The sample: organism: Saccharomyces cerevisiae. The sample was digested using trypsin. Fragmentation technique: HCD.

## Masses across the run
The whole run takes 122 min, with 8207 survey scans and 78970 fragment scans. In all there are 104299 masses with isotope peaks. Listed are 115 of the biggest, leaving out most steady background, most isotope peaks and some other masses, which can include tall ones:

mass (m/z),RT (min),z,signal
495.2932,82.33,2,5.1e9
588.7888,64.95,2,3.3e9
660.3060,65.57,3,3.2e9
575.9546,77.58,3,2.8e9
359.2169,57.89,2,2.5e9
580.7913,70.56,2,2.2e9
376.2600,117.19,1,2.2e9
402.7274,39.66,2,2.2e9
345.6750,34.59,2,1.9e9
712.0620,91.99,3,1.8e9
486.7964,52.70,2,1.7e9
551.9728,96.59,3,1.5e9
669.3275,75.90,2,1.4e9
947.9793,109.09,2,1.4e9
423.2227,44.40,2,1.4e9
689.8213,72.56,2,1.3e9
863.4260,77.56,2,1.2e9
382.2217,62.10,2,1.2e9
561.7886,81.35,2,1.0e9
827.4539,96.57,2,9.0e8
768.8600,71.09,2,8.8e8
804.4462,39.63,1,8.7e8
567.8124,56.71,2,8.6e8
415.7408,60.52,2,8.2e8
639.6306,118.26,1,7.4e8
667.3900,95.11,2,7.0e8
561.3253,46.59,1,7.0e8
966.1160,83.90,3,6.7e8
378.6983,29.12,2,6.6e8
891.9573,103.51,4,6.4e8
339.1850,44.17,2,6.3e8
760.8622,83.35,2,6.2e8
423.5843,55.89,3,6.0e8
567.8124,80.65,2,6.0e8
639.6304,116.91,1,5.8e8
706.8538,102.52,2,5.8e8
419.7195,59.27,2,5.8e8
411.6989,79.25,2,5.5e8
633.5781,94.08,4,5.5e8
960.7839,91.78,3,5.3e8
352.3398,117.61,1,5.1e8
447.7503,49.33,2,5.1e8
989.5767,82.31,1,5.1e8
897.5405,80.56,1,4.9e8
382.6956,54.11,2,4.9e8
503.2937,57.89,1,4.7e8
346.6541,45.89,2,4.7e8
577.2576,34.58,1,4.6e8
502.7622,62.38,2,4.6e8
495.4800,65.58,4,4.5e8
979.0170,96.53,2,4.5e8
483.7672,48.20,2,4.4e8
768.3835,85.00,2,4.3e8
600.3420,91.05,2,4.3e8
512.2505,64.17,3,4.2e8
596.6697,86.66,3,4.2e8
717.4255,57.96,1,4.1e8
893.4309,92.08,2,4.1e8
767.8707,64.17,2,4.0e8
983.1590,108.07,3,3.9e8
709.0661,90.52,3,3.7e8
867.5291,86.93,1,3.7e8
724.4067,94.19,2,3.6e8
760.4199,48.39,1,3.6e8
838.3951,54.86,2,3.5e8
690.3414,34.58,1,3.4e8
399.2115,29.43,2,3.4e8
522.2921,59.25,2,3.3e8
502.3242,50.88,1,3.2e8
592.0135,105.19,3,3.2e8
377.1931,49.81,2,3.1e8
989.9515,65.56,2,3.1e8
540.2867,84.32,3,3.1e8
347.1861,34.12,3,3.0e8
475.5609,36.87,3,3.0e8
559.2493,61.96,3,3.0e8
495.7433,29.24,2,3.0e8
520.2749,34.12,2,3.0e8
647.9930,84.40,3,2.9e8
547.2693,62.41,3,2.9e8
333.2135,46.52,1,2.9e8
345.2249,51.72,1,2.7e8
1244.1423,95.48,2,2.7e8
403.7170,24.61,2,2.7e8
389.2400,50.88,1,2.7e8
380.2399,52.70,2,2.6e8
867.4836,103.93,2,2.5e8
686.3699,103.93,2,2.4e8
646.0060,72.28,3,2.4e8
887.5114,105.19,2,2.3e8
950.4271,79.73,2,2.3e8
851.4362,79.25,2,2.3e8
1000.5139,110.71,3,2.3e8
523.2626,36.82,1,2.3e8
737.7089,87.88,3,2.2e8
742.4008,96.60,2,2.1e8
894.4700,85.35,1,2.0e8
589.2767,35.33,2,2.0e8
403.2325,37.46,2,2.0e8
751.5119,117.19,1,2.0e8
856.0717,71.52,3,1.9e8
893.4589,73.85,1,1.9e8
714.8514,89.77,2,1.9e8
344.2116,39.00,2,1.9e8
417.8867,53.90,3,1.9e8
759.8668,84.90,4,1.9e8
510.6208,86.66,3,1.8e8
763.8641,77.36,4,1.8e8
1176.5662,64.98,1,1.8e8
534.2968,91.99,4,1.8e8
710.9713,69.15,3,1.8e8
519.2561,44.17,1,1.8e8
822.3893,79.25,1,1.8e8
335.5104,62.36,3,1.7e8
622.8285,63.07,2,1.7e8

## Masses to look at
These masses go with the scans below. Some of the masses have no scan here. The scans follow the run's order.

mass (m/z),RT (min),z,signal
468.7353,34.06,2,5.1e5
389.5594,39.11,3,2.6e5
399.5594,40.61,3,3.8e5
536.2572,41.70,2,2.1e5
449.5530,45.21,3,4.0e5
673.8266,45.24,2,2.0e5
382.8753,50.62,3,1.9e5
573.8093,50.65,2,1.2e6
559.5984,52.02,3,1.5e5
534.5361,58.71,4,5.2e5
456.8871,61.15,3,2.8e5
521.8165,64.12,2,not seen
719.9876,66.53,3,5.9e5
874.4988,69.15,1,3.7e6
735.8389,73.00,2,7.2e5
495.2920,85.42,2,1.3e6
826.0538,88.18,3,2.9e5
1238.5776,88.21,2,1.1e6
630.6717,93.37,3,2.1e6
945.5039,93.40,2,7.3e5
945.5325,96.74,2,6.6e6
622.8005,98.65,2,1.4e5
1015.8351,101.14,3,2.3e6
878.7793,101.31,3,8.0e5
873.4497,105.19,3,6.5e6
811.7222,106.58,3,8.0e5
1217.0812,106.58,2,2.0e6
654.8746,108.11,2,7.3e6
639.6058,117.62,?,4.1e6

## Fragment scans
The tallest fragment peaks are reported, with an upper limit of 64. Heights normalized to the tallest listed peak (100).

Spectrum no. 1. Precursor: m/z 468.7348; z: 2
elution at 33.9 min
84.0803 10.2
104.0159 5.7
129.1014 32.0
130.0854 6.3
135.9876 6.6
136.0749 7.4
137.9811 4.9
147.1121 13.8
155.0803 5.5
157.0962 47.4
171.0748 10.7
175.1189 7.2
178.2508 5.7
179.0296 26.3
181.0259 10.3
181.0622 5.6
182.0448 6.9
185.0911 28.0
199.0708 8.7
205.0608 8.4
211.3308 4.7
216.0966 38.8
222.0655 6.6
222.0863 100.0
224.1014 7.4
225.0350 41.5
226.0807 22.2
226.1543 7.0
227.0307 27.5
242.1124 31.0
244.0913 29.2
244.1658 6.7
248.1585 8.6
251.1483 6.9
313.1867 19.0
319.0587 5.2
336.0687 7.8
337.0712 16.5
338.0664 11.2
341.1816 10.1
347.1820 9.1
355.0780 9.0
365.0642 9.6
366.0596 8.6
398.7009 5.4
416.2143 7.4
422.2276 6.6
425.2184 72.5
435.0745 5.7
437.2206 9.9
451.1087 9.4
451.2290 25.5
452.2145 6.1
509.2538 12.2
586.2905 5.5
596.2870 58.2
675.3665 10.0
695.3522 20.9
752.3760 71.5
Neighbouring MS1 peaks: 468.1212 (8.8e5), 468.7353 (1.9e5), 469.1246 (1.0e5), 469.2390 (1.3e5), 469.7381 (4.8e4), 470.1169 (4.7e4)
Annotated peaks: 147.1121 [y1] | 248.1585 [y2] | 422.2276 [y4] | 509.2538 [y5] | 596.2870 [y6] | 695.3522 [y7] | 752.3760 [y8] | 425.2184 [y9(2+)] | 185.0911 [b2] | 242.1124 [b3] | 341.1816 [b4] | 129.1014 [y1-H2O] | 130.0854 [y1-NH3] | 416.2143 [y9-H2O(2+)] | 224.1014 [b3-H2O] | 157.0962 [a2] | 313.1867 [a4] | 84.0803 [imm(K-NH3)]
Interpretation: SPGVSSSSTK - high, 99%

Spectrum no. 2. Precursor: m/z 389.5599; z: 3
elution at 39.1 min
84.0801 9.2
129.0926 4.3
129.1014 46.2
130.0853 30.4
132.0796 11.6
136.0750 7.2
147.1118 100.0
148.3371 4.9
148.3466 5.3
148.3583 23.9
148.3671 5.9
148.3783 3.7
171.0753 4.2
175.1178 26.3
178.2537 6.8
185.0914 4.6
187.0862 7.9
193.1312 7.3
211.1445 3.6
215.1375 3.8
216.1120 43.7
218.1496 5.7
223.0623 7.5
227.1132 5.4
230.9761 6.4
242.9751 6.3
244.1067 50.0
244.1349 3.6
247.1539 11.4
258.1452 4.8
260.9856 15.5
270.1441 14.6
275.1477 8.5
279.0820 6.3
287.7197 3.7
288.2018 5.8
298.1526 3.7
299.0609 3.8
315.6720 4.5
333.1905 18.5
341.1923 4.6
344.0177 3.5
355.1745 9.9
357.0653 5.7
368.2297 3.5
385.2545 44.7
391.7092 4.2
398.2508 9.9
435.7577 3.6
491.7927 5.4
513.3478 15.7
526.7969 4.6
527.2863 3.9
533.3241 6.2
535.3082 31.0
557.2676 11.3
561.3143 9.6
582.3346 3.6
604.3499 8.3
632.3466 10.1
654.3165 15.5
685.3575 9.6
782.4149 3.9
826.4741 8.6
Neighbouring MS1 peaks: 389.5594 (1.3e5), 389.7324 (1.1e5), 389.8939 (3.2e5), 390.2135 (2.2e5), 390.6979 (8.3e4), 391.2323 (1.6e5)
Annotated peaks: 175.1178 [y1] | 288.2018 [y2] | 385.2545 [y3] | 193.1312 [y3(2+)] | 513.3478 [y4] | 826.4741 [y7] | 491.7927 [y8(2+)] | 535.3082 [y9(2+)] | 185.0914 [b2] | 341.1923 [b3] | 654.3165 [b6] | 782.4149 [b7] | 391.7092 [b7(2+)] | 368.2297 [y3-NH3] | 526.7969 [y9-NH3(2+)] | 84.0801 [imm(K-NH3)]
Interpretation: PSRPTDKPLR - high, 99%

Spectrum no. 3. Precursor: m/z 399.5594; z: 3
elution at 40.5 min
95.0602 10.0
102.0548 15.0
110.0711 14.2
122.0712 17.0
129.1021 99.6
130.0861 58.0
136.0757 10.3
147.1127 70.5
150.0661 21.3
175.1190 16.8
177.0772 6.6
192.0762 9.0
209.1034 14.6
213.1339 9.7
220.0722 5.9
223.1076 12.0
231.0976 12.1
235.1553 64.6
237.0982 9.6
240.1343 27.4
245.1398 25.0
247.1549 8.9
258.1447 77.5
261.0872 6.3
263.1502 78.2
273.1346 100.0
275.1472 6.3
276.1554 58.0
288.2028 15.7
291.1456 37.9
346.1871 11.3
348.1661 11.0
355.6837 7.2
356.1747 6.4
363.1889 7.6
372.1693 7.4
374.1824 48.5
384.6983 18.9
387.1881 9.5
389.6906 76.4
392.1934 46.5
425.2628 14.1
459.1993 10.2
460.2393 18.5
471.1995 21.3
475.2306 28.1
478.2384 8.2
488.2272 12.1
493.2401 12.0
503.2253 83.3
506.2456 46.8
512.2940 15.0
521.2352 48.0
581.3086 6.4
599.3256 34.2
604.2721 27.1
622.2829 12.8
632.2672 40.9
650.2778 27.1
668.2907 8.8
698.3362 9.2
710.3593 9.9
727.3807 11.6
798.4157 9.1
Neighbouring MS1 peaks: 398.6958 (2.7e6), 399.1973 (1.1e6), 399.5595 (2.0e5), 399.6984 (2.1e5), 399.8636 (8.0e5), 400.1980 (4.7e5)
Annotated peaks: 147.1127 [y1] | 276.1554 [y2] | 363.1889 [y3] | 460.2393 [y4] | 209.1034 [b2] | 129.1021 [y1-H2O] | 130.0861 [y1-NH3] | 258.1447 [y2-H2O] | 478.2384 [b5-H2O] | 102.0548 [imm(E)] | 110.0711 [imm(H)]
Interpretation: AHSVTIKPSEK - high, 99%

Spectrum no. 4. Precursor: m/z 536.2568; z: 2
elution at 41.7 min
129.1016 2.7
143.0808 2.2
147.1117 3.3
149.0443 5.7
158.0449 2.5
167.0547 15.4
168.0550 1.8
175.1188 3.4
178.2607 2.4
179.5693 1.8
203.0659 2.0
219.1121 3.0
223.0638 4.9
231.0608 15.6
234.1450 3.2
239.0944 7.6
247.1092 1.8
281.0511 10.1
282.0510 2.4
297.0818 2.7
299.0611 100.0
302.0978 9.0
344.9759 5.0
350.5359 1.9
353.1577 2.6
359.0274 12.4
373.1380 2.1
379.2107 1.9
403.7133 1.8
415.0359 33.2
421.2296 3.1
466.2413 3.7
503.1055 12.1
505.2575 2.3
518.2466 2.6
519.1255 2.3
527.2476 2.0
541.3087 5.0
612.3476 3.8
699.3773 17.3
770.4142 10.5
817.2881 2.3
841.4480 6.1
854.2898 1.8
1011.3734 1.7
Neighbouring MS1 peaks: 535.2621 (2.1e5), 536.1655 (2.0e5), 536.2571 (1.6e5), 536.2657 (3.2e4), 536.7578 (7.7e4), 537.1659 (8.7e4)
Annotated peaks: 147.1117 [y1] | 234.1450 [y2] | 541.3087 [y5] | 612.3476 [y6] | 699.3773 [y7] | 770.4142 [y8] | 841.4480 [y9] | 421.2296 [y9(2+)] | 231.0608 [b2] | 302.0978 [b3] | 373.1380 [b4] | 129.1016 [y1-H2O] | 203.0659 [a2] | 527.2476 [p-H2O(2+)] | 353.1577 [internal SAGH] | 379.2107 [internal AGHI]
Interpretation: N[+0.9840]DAASAGHISK - high, 98%

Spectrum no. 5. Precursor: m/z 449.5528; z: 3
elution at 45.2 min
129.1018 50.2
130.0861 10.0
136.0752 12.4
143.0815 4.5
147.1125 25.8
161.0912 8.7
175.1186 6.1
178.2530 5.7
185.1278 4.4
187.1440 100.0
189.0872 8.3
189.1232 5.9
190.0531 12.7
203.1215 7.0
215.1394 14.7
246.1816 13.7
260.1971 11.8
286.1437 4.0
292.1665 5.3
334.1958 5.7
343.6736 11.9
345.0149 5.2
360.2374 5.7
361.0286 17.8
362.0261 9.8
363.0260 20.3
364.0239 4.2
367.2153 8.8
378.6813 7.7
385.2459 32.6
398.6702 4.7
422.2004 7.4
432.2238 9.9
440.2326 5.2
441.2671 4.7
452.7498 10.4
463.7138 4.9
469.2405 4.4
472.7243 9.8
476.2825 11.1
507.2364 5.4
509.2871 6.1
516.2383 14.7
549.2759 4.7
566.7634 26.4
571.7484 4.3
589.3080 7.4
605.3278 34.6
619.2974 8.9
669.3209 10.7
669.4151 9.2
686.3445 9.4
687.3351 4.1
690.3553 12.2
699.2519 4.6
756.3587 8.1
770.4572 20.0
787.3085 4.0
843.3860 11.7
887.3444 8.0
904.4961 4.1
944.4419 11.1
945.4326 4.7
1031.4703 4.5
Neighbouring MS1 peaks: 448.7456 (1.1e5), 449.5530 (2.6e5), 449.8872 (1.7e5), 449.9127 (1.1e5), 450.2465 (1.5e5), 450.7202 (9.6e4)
Annotated peaks: 147.1125 [y1] | 246.1816 [y2] | 619.2974 [y5] | 756.3587 [y6] | 378.6813 [y6(2+)] | 944.4419 [y8] | 472.7243 [y8(2+)] | 1031.4703 [y9] | 516.2383 [y9(2+)] | 566.7634 [y10(2+)] | 215.1394 [b2] | 843.3860 [b8] | 422.2004 [b8(2+)] | 129.1018 [y1-H2O] | 130.0861 [y1-NH3] | 463.7138 [y8-H2O(2+)] | 507.2364 [y9-H2O(2+)] | 187.1440 [a2]
Interpretation: TLTSTSHDEEVK - high, 99%

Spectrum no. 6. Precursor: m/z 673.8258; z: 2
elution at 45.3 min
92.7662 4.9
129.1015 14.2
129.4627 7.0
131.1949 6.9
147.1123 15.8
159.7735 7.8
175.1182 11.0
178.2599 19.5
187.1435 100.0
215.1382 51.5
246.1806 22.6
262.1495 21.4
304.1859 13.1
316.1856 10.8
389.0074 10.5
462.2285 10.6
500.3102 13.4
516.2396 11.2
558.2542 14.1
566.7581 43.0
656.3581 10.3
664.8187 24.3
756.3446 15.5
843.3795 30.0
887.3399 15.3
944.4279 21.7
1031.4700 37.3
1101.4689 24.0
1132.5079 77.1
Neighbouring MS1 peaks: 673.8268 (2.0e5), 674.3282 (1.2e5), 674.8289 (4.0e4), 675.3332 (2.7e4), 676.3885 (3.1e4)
The same neutral mass as scan 5, at another charge and at about the same time. The peaks in common include that scan's b2, b8, y1, y2, y6, y8, y9 and y10(2+).
Annotated peaks: 147.1123 [y1] | 246.1806 [y2] | 756.3446 [y6] | 944.4279 [y8] | 1031.4700 [y9] | 1132.5079 [y10] | 566.7581 [y10(2+)] | 215.1382 [b2] | 316.1856 [b3] | 843.3795 [b8] | 1101.4689 [b10] | 129.1015 [y1-H2O] | 187.1435 [a2] | 664.8187 [p-H2O(2+)]
Interpretation: TLTSTSHDEEVK - high, 99%

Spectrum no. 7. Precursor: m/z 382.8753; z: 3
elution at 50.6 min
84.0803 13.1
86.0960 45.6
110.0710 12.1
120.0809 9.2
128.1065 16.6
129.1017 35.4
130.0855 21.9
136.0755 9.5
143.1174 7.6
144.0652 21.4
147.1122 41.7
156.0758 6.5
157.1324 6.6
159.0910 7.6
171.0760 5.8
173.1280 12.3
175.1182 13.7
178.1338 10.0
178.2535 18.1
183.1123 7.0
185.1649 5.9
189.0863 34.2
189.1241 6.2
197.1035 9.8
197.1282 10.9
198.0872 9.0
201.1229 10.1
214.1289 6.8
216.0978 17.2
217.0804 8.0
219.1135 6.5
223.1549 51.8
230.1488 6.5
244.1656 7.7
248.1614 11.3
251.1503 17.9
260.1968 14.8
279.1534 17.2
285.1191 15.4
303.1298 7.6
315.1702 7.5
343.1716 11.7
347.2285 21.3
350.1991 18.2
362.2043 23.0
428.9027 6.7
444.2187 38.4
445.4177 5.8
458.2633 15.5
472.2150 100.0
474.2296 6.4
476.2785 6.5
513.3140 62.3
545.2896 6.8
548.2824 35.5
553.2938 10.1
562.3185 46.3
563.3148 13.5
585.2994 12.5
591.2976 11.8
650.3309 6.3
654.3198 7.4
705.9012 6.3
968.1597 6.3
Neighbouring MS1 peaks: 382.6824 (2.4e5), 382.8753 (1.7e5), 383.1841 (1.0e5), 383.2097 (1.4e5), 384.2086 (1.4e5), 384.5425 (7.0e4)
Annotated peaks: 147.1122 [y1] | 260.1968 [y2] | 347.2285 [y3] | 562.3185 [y5] | 214.1289 [b2] | 343.1716 [b3] | 472.2150 [b4] | 585.2994 [b5] | 444.2187 [b8(2+)] | 129.1017 [y1-H2O] | 130.0855 [y1-NH3] | 458.2633 [y4-NH3] | 197.1035 [b2-NH3] | 654.3198 [b6-H2O] | 285.1191 [internal SQS-H2O] | 303.1298 [internal SQS] | 84.0803 [imm(K-NH3)] | 86.0960 [imm(L/I)]
Interpretation: GREEISQSIK - high, 99%

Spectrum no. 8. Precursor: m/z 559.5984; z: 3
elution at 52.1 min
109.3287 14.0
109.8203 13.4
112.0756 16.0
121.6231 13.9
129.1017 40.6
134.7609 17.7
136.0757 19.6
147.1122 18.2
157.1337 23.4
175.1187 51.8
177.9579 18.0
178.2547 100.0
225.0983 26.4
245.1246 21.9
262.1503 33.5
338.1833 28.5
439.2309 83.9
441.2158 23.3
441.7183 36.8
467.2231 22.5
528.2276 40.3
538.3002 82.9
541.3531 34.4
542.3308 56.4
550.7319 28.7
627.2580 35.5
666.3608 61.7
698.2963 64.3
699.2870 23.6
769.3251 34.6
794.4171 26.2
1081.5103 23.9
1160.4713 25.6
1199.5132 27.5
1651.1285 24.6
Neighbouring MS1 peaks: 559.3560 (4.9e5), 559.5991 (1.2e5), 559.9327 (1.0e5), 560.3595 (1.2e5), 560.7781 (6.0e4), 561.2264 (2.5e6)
Annotated peaks: 175.1187 [y1] | 439.2309 [y3] | 538.3002 [y4] | 666.3608 [y5] | 794.4171 [y6] | 338.1833 [b3] | 627.2580 [b5] | 698.2963 [b6] | 769.3251 [b7] | 225.0983 [internal HS] | 136.0757 [imm(Y)]
Interpretation: IHSDC[+71.0371]AANQQVTYR - fairly high, 90%

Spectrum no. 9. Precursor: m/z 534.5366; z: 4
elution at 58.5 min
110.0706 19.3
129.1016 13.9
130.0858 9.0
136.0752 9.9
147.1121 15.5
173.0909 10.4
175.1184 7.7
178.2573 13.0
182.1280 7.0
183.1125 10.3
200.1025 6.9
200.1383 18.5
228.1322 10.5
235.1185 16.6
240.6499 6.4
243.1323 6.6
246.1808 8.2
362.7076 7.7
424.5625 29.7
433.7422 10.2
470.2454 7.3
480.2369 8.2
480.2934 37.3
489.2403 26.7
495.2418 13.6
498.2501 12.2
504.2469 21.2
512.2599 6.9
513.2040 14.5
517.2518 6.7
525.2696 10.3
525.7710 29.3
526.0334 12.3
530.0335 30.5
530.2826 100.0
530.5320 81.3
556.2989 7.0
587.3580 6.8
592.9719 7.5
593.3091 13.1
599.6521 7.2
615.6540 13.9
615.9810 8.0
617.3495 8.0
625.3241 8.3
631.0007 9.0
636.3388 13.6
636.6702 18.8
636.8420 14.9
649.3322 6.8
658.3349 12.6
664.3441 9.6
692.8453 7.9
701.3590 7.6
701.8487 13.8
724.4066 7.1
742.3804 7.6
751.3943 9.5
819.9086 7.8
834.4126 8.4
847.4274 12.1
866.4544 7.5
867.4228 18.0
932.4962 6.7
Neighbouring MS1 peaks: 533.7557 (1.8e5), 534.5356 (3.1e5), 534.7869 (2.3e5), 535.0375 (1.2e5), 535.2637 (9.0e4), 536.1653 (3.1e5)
Annotated peaks: 147.1121 [y1] | 246.1808 [y2] | 480.2934 [y4] | 240.6499 [y4(2+)] | 617.3495 [y5] | 932.4962 [y8] | 636.3388 [y11(2+)] | 424.5625 [y11(3+)] | 470.2454 [y12(3+)] | 636.6702 [y16(3+)] | 228.1322 [b2] | 129.1016 [y1-H2O] | 130.0858 [y1-NH3] | 847.4274 [b7-NH3] | 593.3091 [b10-H2O(2+)] | 658.3349 [b11-NH3(2+)] | 701.3590 [b12-H2O(2+)] | 701.8487 [b12-NH3(2+)] | 819.9086 [b14-NH3(2+)] | 200.1383 [a2] | 530.0335 [p-H2O(4+)] | 530.2826 [p-NH3(4+)] | 235.1185 [internal HP] | 243.1323 [internal LE] | 110.0706 [imm(H)] | 530.5320 [p-NH3(4+) M+1] | 636.8420 [y11(2+) M+1]
Interpretation: QVLEKEHPEIESVHPHVK - fairly high, 90%

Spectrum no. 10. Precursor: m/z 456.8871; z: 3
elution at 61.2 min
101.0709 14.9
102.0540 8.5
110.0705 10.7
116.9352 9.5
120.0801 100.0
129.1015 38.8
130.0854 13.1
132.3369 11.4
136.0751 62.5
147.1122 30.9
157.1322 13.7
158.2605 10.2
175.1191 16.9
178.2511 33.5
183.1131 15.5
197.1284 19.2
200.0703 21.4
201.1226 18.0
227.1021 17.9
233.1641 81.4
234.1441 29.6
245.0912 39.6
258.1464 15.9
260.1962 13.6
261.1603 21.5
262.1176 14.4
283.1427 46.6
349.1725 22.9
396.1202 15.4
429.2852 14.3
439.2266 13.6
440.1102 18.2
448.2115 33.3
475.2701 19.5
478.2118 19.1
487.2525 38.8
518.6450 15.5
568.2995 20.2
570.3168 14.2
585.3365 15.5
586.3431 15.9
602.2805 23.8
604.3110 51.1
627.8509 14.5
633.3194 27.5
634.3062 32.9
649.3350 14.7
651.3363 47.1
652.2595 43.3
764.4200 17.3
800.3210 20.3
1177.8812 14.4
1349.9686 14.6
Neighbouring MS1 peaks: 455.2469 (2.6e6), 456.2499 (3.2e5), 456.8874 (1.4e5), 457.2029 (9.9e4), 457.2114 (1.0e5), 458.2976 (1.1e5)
Annotated peaks: 147.1122 [y1] | 234.1441 [y2] | 349.1725 [y3] | 478.2118 [y4] | 652.2595 [y5] | 475.2701 [b5] | 604.3110 [b6] | 129.1015 [y1-H2O] | 130.0854 [y1-NH3] | 102.0540 [imm(E)] | 120.0801 [imm(F)]
Interpretation: KFAAGELC[+71.0371]EDSK - fairly high, 90%

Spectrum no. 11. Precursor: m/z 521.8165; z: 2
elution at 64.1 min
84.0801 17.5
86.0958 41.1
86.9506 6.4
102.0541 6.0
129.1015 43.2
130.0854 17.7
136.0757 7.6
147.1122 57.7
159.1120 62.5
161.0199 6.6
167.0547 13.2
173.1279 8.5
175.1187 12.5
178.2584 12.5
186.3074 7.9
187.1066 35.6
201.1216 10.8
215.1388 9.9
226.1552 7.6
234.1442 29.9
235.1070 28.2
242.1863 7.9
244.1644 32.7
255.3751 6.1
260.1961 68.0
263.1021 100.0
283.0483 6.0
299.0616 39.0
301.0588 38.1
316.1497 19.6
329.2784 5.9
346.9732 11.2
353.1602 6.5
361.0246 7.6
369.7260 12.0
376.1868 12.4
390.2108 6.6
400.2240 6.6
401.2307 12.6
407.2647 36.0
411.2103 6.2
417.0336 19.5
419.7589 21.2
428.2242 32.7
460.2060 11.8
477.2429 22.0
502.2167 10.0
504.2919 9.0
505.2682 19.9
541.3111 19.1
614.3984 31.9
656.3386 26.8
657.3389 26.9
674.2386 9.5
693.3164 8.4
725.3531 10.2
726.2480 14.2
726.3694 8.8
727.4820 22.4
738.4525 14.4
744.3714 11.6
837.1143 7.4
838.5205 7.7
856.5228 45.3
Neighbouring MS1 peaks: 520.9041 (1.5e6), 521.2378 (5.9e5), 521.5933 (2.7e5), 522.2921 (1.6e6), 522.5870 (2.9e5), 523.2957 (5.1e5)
Annotated peaks: 147.1122 [y1] | 244.1644 [y2] | 614.3984 [y5] | 727.4820 [y6] | 856.5228 [y7] | 187.1066 [b2] | 316.1497 [b3] | 129.1015 [y1-H2O] | 130.0854 [y1-NH3] | 226.1552 [y2-H2O] | 838.5205 [y7-H2O] | 419.7589 [y7-H2O(2+)] | 159.1120 [a2] | 84.0801 [imm(K-NH3)] | 86.0958 [imm(L/I)] | 102.0541 [imm(E)]
Interpretation: SVELTIRPK - high, 98%

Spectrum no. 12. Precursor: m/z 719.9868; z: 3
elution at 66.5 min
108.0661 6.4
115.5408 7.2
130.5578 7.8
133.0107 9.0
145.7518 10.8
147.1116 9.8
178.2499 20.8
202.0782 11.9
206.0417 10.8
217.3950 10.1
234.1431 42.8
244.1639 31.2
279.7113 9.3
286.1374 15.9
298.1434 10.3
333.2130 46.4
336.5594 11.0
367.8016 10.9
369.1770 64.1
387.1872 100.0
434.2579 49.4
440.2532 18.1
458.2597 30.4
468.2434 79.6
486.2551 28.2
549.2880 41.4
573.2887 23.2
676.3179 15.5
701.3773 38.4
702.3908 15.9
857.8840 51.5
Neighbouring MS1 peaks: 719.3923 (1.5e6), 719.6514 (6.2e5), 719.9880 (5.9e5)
Annotated peaks: none made
Interpretation: no reliable match

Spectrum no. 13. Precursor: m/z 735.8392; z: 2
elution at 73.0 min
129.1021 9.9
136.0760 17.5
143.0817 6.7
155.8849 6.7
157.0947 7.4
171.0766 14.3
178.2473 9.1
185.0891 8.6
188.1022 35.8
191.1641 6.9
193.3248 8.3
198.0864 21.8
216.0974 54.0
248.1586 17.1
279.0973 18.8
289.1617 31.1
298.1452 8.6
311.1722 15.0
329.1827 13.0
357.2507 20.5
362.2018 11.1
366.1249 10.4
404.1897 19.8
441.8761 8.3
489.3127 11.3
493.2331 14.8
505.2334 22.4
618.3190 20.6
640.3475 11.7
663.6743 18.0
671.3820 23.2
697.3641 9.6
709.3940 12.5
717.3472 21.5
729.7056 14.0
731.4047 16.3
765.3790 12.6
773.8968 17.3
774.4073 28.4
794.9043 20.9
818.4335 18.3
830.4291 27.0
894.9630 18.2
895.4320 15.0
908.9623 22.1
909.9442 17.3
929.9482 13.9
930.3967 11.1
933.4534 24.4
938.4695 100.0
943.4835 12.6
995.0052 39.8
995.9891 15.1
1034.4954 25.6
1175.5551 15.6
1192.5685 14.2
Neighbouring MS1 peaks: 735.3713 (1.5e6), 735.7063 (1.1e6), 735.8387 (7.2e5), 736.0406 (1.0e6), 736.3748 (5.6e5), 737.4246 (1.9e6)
Annotated peaks: 289.1617 [y3] | 404.1897 [y4] | 505.2334 [y5] | 618.3190 [y6] | 731.4047 [y7] | 818.4335 [y8] | 933.4534 [y9] | 1034.4954 [y10] | 1192.5685 [y12] | 279.0973 [b2] | 366.1249 [b3] | 1175.5551 [y12-NH3] | 136.0760 [imm(Y)]
Interpretation: YDSATDSLLTN[+0.9840]GGR - high, 99%

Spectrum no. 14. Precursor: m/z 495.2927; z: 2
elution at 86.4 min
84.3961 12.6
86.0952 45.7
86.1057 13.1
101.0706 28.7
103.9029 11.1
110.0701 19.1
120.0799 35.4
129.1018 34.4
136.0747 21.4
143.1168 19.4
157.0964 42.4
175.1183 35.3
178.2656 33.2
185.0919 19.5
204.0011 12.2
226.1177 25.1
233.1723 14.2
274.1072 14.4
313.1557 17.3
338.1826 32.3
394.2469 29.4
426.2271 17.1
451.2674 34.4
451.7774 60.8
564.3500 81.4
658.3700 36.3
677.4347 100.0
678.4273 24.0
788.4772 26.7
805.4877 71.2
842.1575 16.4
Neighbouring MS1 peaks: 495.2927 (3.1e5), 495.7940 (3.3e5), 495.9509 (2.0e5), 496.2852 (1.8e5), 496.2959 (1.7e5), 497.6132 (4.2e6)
Annotated peaks: 175.1183 [y1] | 338.1826 [y2] | 451.2674 [y3] | 564.3500 [y4] | 677.4347 [y5] | 805.4877 [y6] | 451.7774 [y7(2+)] | 185.0919 [b2] | 313.1557 [b3] | 788.4772 [y6-NH3] | 157.0964 [a2] | 226.1177 [internal PQ] | 86.0952 [imm(L/I)] | 101.0706 [imm(Q)] | 136.0747 [imm(Y)]
Interpretation: SPQLLIYR - low, 50%; else SPQILIYR - low, 50%
Mass alone cannot separate the I and L versions.

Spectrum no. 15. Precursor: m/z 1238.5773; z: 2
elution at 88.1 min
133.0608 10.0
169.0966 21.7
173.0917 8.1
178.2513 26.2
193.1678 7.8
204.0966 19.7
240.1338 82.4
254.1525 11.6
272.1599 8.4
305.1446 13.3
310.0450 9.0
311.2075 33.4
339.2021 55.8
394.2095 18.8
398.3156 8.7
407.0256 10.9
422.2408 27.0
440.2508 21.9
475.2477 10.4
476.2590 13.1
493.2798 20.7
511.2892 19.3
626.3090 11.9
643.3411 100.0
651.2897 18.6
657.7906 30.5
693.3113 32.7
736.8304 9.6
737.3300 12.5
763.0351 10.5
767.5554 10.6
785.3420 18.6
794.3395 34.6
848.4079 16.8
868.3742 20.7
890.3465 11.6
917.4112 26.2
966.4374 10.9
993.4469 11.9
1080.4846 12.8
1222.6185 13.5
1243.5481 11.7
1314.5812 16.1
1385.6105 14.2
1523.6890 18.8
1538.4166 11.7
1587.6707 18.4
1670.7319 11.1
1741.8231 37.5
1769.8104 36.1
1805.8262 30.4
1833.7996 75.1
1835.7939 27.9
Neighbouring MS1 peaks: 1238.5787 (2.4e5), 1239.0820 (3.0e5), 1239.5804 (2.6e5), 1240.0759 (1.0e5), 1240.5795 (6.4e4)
Annotated peaks: 133.0608 [y1] | 204.0966 [y2] | 305.1446 [y3] | 475.2477 [y5] | 643.3411 [y7] | 651.2897 [b5] | 993.4469 [b9] | 1080.4846 [b10] | 1243.5481 [b11] | 1314.5812 [b12] | 657.7906 [b12(2+)] | 1385.6105 [b13] | 693.3113 [b13(2+)] | 736.8304 [b14(2+)] | 1587.6707 [b15] | 794.3395 [b15(2+)] | 1833.7996 [b17] | 917.4112 [b17(2+)] | 626.3090 [y7-NH3] | 785.3420 [b15-H2O(2+)] | 1769.8104 [b17-CH4SO] | 1805.8262 [a17] | 169.0966 [internal PA] | 173.0917 [internal TA] | 240.1338 [internal PAA] | 272.1599 [internal AVT] | 339.2021 [internal VPAA] | 440.2508 [internal PAAVT] | 511.2892 [internal PAAVTA] | 737.3300 [b14(2+) M+1]
Interpretation: RPSYM[+15.9949]PSSASYAASDFVPAAVTAN - high, 98%

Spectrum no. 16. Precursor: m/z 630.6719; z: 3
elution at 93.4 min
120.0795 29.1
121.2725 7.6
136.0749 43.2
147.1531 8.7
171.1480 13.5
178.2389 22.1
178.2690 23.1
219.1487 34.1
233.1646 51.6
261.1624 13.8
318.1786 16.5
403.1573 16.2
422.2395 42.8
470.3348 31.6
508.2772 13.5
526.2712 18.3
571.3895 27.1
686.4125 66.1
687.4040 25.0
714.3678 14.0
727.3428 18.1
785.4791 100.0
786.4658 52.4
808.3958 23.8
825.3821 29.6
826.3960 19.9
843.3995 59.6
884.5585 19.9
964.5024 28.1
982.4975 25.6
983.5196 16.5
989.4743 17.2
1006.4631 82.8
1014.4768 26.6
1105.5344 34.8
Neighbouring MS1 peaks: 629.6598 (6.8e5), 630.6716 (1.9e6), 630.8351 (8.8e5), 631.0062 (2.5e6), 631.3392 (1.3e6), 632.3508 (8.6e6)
Annotated peaks: 470.3348 [y4] | 571.3895 [y5] | 686.4125 [y6] | 785.4791 [y7] | 884.5585 [y8] | 318.1786 [b3] | 526.2712 [b5] | 714.3678 [b7] | 843.3995 [b8] | 1006.4631 [b9] | 1105.5344 [b10] | 825.3821 [b8-H2O] | 233.1646 [internal FL-CO] | 261.1624 [internal FL] | 120.0795 [imm(F)] | 136.0749 [imm(Y)]
Interpretation: GFLHATSEYVVDTPLIK - high, 99%

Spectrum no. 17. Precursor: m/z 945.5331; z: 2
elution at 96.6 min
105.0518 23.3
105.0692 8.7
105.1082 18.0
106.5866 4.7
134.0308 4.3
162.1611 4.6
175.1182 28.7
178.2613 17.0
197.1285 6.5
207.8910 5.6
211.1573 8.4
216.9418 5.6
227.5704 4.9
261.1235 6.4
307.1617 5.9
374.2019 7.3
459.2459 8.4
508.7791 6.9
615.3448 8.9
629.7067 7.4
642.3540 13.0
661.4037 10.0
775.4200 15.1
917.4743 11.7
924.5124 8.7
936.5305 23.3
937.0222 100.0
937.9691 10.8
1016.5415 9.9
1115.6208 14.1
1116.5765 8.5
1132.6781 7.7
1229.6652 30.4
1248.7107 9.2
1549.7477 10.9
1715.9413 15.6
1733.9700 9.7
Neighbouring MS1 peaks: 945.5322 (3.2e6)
Annotated peaks: 175.1182 [y1] | 661.4037 [y5] | 1248.7107 [y10] | 1733.9700 [y15] | 642.3540 [b6] | 917.4743 [b8] | 459.2459 [b8(2+)] | 1016.5415 [b9] | 508.7791 [b9(2+)] | 1115.6208 [b10] | 1229.6652 [b11] | 615.3448 [b11(2+)] | 1715.9413 [b15] | 936.5305 [p-H2O(2+)] | 937.0222 [p-NH3(2+)] | 261.1235 [internal PY]
Interpretation: RVLSGEFQVVNPYLLR - fairly high, 90%

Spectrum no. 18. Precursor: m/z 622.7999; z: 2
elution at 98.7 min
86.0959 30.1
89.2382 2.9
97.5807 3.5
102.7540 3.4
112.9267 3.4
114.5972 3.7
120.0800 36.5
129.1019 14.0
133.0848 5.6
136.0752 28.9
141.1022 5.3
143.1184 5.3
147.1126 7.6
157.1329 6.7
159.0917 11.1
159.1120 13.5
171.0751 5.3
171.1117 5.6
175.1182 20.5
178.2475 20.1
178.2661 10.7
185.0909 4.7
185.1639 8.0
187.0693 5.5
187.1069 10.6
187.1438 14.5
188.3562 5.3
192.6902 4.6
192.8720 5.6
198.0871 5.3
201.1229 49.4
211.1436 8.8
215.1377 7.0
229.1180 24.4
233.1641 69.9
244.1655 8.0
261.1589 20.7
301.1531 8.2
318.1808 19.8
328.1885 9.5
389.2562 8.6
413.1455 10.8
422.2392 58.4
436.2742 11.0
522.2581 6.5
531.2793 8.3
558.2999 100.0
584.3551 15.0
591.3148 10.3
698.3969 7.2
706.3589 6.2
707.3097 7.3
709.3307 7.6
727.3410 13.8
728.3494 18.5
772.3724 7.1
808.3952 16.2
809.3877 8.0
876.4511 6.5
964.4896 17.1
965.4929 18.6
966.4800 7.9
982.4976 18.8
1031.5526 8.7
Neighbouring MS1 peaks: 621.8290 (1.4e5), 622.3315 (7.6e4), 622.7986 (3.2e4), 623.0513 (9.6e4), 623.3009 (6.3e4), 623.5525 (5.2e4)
Annotated peaks: none made
Interpretation: no confident match

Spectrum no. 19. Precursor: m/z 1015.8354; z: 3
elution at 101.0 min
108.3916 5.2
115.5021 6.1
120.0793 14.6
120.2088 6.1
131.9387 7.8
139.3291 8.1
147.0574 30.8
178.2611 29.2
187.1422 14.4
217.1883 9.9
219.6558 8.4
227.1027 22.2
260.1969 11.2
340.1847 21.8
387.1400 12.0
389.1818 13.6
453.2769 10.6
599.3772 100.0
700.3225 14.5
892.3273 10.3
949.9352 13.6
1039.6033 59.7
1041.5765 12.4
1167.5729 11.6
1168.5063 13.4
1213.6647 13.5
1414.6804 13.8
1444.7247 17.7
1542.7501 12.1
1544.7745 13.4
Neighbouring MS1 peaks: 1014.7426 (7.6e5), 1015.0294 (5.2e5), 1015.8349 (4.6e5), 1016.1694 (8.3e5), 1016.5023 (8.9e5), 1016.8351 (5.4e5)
Annotated peaks: 260.1969 [y2] | 187.1422 [y3(2+)] | 599.3772 [y5] | 1039.6033 [y9] | 1213.6647 [y10] | 389.1818 [b3] | 700.3225 [b6] | 227.1027 [internal PE] | 340.1847 [internal IPE] | 120.0793 [imm(F)]
Interpretation: TIC[+71.0371]PDVENSQFVVQSNC[+71.0371]PETIPEILK - fairly high, 90%

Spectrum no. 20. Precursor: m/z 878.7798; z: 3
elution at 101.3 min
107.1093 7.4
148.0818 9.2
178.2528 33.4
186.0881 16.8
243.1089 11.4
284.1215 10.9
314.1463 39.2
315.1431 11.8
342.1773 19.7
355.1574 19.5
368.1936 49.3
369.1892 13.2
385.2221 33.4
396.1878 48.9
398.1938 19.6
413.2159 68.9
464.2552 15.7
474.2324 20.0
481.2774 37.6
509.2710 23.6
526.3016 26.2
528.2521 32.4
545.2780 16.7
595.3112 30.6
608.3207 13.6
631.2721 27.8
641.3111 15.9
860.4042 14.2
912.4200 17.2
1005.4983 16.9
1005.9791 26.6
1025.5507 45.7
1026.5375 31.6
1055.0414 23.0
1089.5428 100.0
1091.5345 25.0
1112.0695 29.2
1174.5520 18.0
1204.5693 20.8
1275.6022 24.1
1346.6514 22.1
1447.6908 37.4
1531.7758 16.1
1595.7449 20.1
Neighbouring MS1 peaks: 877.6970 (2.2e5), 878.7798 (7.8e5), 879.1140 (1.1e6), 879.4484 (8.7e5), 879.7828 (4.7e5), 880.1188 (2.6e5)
Annotated peaks: 528.2521 [y4] | 1089.5428 [y9] | 545.2780 [y9(2+)] | 1204.5693 [y10] | 1275.6022 [y11] | 1346.6514 [y12] | 1447.6908 [y13] | 1005.4983 [y19(2+)] | 314.1463 [b4] | 413.2159 [b5] | 526.3016 [b6] | 464.2552 [y4-CH4SO] | 1025.5507 [y9-CH4SO] | 396.1878 [b5-NH3] | 509.2710 [b6-NH3] | 385.2221 [a5] | 186.0881 [internal AN] | 243.1089 [internal GAN] | 342.1773 [internal GANV]
Interpretation: AGANVIVAGTSVFTAADPHDVISFM[+15.9949]K - fairly high, 90%

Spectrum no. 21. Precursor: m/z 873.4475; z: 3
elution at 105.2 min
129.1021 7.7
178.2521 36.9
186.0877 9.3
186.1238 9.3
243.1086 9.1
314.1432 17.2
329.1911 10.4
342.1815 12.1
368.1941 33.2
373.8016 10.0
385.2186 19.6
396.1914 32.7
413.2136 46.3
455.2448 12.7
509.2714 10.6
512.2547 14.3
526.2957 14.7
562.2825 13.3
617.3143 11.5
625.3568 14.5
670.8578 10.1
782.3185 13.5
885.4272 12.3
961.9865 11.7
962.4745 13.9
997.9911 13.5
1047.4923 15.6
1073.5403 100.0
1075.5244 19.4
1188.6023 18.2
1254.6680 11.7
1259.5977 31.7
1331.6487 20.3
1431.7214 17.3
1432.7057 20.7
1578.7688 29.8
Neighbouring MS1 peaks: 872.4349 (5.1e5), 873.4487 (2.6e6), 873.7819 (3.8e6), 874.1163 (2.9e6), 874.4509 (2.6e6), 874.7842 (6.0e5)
Against scan 20, this peptide measures about 16.00 Da lighter. Shared peaks include scan 20's b4, b5 and b6. Moved by the same mass: scan 20's y4 to 512.2547, y9 to 1073.5403, y11 to 1259.5977, y13 to 1431.7214.
Annotated peaks: 512.2547 [y4] | 1073.5403 [y9] | 1259.5977 [y11] | 1431.7214 [y13] | 1578.7688 [y14] | 961.9865 [y18(2+)] | 314.1432 [b4] | 413.2136 [b5] | 526.2957 [b6] | 625.3568 [b7] | 129.1021 [y1-H2O] | 396.1914 [b5-NH3] | 509.2714 [b6-NH3] | 385.2186 [a5] | 186.0877 [internal AN] | 243.1086 [internal GAN]
Interpretation: AGANVIVAGTSVFTAADPHDVISFMK - fairly high, 90%

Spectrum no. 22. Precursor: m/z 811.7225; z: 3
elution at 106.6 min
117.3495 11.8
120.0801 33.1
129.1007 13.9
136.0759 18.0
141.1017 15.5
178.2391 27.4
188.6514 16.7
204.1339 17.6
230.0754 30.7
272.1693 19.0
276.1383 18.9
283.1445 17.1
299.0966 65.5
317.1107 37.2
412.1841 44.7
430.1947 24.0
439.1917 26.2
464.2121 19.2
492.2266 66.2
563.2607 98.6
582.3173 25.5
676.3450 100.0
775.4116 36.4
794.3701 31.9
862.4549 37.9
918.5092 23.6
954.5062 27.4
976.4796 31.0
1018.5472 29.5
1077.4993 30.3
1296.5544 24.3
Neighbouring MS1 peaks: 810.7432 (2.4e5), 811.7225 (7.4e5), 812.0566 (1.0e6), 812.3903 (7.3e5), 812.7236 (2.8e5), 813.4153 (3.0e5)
Annotated peaks: 492.2266 [y4] | 563.2607 [y5] | 676.3450 [y6] | 775.4116 [y7] | 862.4549 [y8] | 976.4796 [y9] | 230.0754 [b2] | 317.1107 [b3] | 430.1947 [b4] | 129.1007 [y1-H2O] | 299.0966 [b3-H2O] | 412.1841 [b4-H2O] | 120.0801 [imm(F)] | 136.0759 [imm(Y)]
Interpretation: DNSLYFQLFNNTNSVLAGNC[+71.0371]K - fairly high, 90%

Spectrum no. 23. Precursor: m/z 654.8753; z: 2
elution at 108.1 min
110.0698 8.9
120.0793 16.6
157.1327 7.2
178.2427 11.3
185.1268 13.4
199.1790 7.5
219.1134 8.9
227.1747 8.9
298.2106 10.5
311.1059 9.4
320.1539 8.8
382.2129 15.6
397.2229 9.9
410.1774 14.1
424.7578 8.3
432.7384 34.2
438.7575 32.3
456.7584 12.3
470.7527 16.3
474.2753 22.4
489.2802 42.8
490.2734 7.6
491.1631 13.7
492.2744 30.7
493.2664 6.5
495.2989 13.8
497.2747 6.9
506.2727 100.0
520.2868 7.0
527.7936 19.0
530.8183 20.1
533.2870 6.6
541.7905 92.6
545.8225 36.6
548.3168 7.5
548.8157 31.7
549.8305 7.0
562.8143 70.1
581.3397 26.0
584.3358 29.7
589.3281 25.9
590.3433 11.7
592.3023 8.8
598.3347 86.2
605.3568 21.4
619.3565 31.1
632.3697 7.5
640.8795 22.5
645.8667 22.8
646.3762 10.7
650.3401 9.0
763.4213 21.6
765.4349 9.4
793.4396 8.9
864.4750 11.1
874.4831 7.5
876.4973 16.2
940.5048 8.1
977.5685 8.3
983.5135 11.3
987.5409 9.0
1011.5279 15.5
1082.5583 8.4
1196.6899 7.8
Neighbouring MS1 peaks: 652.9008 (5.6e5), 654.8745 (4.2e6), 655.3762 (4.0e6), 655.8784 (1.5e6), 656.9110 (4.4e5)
Annotated peaks: 1011.5279 [y7] | 506.2727 [y7(2+)] | 1082.5583 [y8] | 541.7905 [y8(2+)] | 598.3347 [y9(2+)] | 227.1747 [b2] | 298.2106 [b3] | 589.3281 [b5] | 874.4831 [b7] | 497.2747 [y7-H2O(2+)] | 533.2870 [y8-NH3(2+)] | 199.1790 [a2] | 645.8667 [p-H2O(2+)] | 120.0793 [imm(F)]
Interpretation: LIAYQREFLR - fairly high, 95%

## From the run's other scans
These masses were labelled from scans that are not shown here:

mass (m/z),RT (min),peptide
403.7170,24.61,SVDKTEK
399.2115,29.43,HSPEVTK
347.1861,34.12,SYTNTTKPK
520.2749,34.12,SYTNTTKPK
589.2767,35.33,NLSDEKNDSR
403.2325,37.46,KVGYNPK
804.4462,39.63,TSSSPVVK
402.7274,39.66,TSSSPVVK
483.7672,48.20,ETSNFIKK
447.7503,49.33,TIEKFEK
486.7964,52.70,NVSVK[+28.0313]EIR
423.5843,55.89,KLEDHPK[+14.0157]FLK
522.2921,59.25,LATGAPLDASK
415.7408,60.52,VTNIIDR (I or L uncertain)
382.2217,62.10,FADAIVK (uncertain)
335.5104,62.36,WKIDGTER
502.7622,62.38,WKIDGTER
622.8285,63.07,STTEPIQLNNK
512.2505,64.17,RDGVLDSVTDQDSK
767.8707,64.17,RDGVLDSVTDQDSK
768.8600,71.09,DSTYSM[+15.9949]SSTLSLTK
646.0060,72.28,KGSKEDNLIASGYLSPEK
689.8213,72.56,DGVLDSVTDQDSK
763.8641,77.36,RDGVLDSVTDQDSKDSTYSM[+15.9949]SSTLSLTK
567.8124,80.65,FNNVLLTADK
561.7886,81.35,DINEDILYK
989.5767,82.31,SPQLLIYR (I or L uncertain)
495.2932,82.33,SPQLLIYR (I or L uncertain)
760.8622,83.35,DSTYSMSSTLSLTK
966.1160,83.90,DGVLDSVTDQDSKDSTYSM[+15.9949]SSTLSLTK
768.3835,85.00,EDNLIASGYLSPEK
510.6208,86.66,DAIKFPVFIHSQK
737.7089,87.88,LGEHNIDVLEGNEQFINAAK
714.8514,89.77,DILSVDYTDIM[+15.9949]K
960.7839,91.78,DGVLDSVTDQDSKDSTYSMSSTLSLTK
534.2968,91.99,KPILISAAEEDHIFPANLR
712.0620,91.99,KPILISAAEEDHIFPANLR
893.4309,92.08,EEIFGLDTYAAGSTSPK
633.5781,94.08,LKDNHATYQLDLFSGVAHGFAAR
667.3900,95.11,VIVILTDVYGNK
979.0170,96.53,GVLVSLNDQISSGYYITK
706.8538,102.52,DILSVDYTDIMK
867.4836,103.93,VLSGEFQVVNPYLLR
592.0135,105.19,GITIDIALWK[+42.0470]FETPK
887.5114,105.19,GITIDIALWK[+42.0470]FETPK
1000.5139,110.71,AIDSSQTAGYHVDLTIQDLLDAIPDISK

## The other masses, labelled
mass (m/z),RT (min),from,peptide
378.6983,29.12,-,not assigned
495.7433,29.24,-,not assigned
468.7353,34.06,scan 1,SPGVSSSSTK
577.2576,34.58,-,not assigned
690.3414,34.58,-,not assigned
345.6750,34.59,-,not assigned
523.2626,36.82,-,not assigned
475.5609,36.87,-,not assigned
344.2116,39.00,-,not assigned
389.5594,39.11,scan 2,PSRPTDKPLR
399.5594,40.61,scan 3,AHSVTIKPSEK
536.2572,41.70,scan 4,N[+0.9840]DAASAGHISK
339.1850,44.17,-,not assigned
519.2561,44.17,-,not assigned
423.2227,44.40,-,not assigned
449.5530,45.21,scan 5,TLTSTSHDEEVK
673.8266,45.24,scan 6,TLTSTSHDEEVK
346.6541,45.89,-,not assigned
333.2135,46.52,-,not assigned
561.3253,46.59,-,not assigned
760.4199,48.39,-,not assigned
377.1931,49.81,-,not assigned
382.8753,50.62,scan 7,GREEISQSIK
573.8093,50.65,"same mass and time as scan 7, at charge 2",GREEISQSIK
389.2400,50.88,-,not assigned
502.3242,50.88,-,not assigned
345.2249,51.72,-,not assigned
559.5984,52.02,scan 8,IHSDC[+71.0371]AANQQVTYR
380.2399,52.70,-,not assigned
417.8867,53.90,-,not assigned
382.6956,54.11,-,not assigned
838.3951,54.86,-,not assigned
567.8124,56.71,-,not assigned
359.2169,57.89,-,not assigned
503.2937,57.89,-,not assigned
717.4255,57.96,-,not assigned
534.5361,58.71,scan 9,QVLEKEHPEIESVHPHVK
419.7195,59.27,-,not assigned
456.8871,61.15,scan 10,KFAAGELC[+71.0371]EDSK
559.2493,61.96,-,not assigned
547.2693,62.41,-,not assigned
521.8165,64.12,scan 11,SVELTIRPK
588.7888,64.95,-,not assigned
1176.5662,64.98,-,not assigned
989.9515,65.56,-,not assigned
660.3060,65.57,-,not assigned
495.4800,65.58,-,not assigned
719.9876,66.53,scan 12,not assigned
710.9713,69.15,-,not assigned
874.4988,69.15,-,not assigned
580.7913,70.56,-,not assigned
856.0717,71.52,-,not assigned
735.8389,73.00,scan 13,YDSATDSLLTN[+0.9840]GGR
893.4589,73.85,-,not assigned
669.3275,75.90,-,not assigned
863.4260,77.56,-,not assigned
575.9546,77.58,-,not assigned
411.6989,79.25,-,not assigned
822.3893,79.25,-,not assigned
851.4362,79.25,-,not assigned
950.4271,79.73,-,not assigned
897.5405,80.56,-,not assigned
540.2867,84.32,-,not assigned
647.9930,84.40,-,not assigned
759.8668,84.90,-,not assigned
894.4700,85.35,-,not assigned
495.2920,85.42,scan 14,SPQLLIYR (I or L uncertain)
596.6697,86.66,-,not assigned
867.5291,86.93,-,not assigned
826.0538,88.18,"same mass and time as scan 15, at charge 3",RPSYM[+15.9949]PSSASYAASDFVPAAVTAN
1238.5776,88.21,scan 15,RPSYM[+15.9949]PSSASYAASDFVPAAVTAN
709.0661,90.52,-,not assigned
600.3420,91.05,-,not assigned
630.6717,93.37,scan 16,GFLHATSEYVVDTPLIK
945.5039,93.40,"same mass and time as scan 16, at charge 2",GFLHATSEYVVDTPLIK
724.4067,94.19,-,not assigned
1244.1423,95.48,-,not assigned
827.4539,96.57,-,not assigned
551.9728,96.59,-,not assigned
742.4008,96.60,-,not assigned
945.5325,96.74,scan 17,RVLSGEFQVVNPYLLR
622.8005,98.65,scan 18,not assigned
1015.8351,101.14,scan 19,TIC[+71.0371]PDVENSQFVVQSNC[+71.0371]PETIPEILK
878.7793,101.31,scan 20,AGANVIVAGTSVFTAADPHDVISFM[+15.9949]K
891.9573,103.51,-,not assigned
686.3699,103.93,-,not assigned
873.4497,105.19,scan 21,AGANVIVAGTSVFTAADPHDVISFMK
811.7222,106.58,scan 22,DNSLYFQLFNNTNSVLAGNC[+71.0371]K
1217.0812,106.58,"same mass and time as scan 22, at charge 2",DNSLYFQLFNNTNSVLAGNC[+71.0371]K
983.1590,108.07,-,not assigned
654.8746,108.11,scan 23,LIAYQREFLR
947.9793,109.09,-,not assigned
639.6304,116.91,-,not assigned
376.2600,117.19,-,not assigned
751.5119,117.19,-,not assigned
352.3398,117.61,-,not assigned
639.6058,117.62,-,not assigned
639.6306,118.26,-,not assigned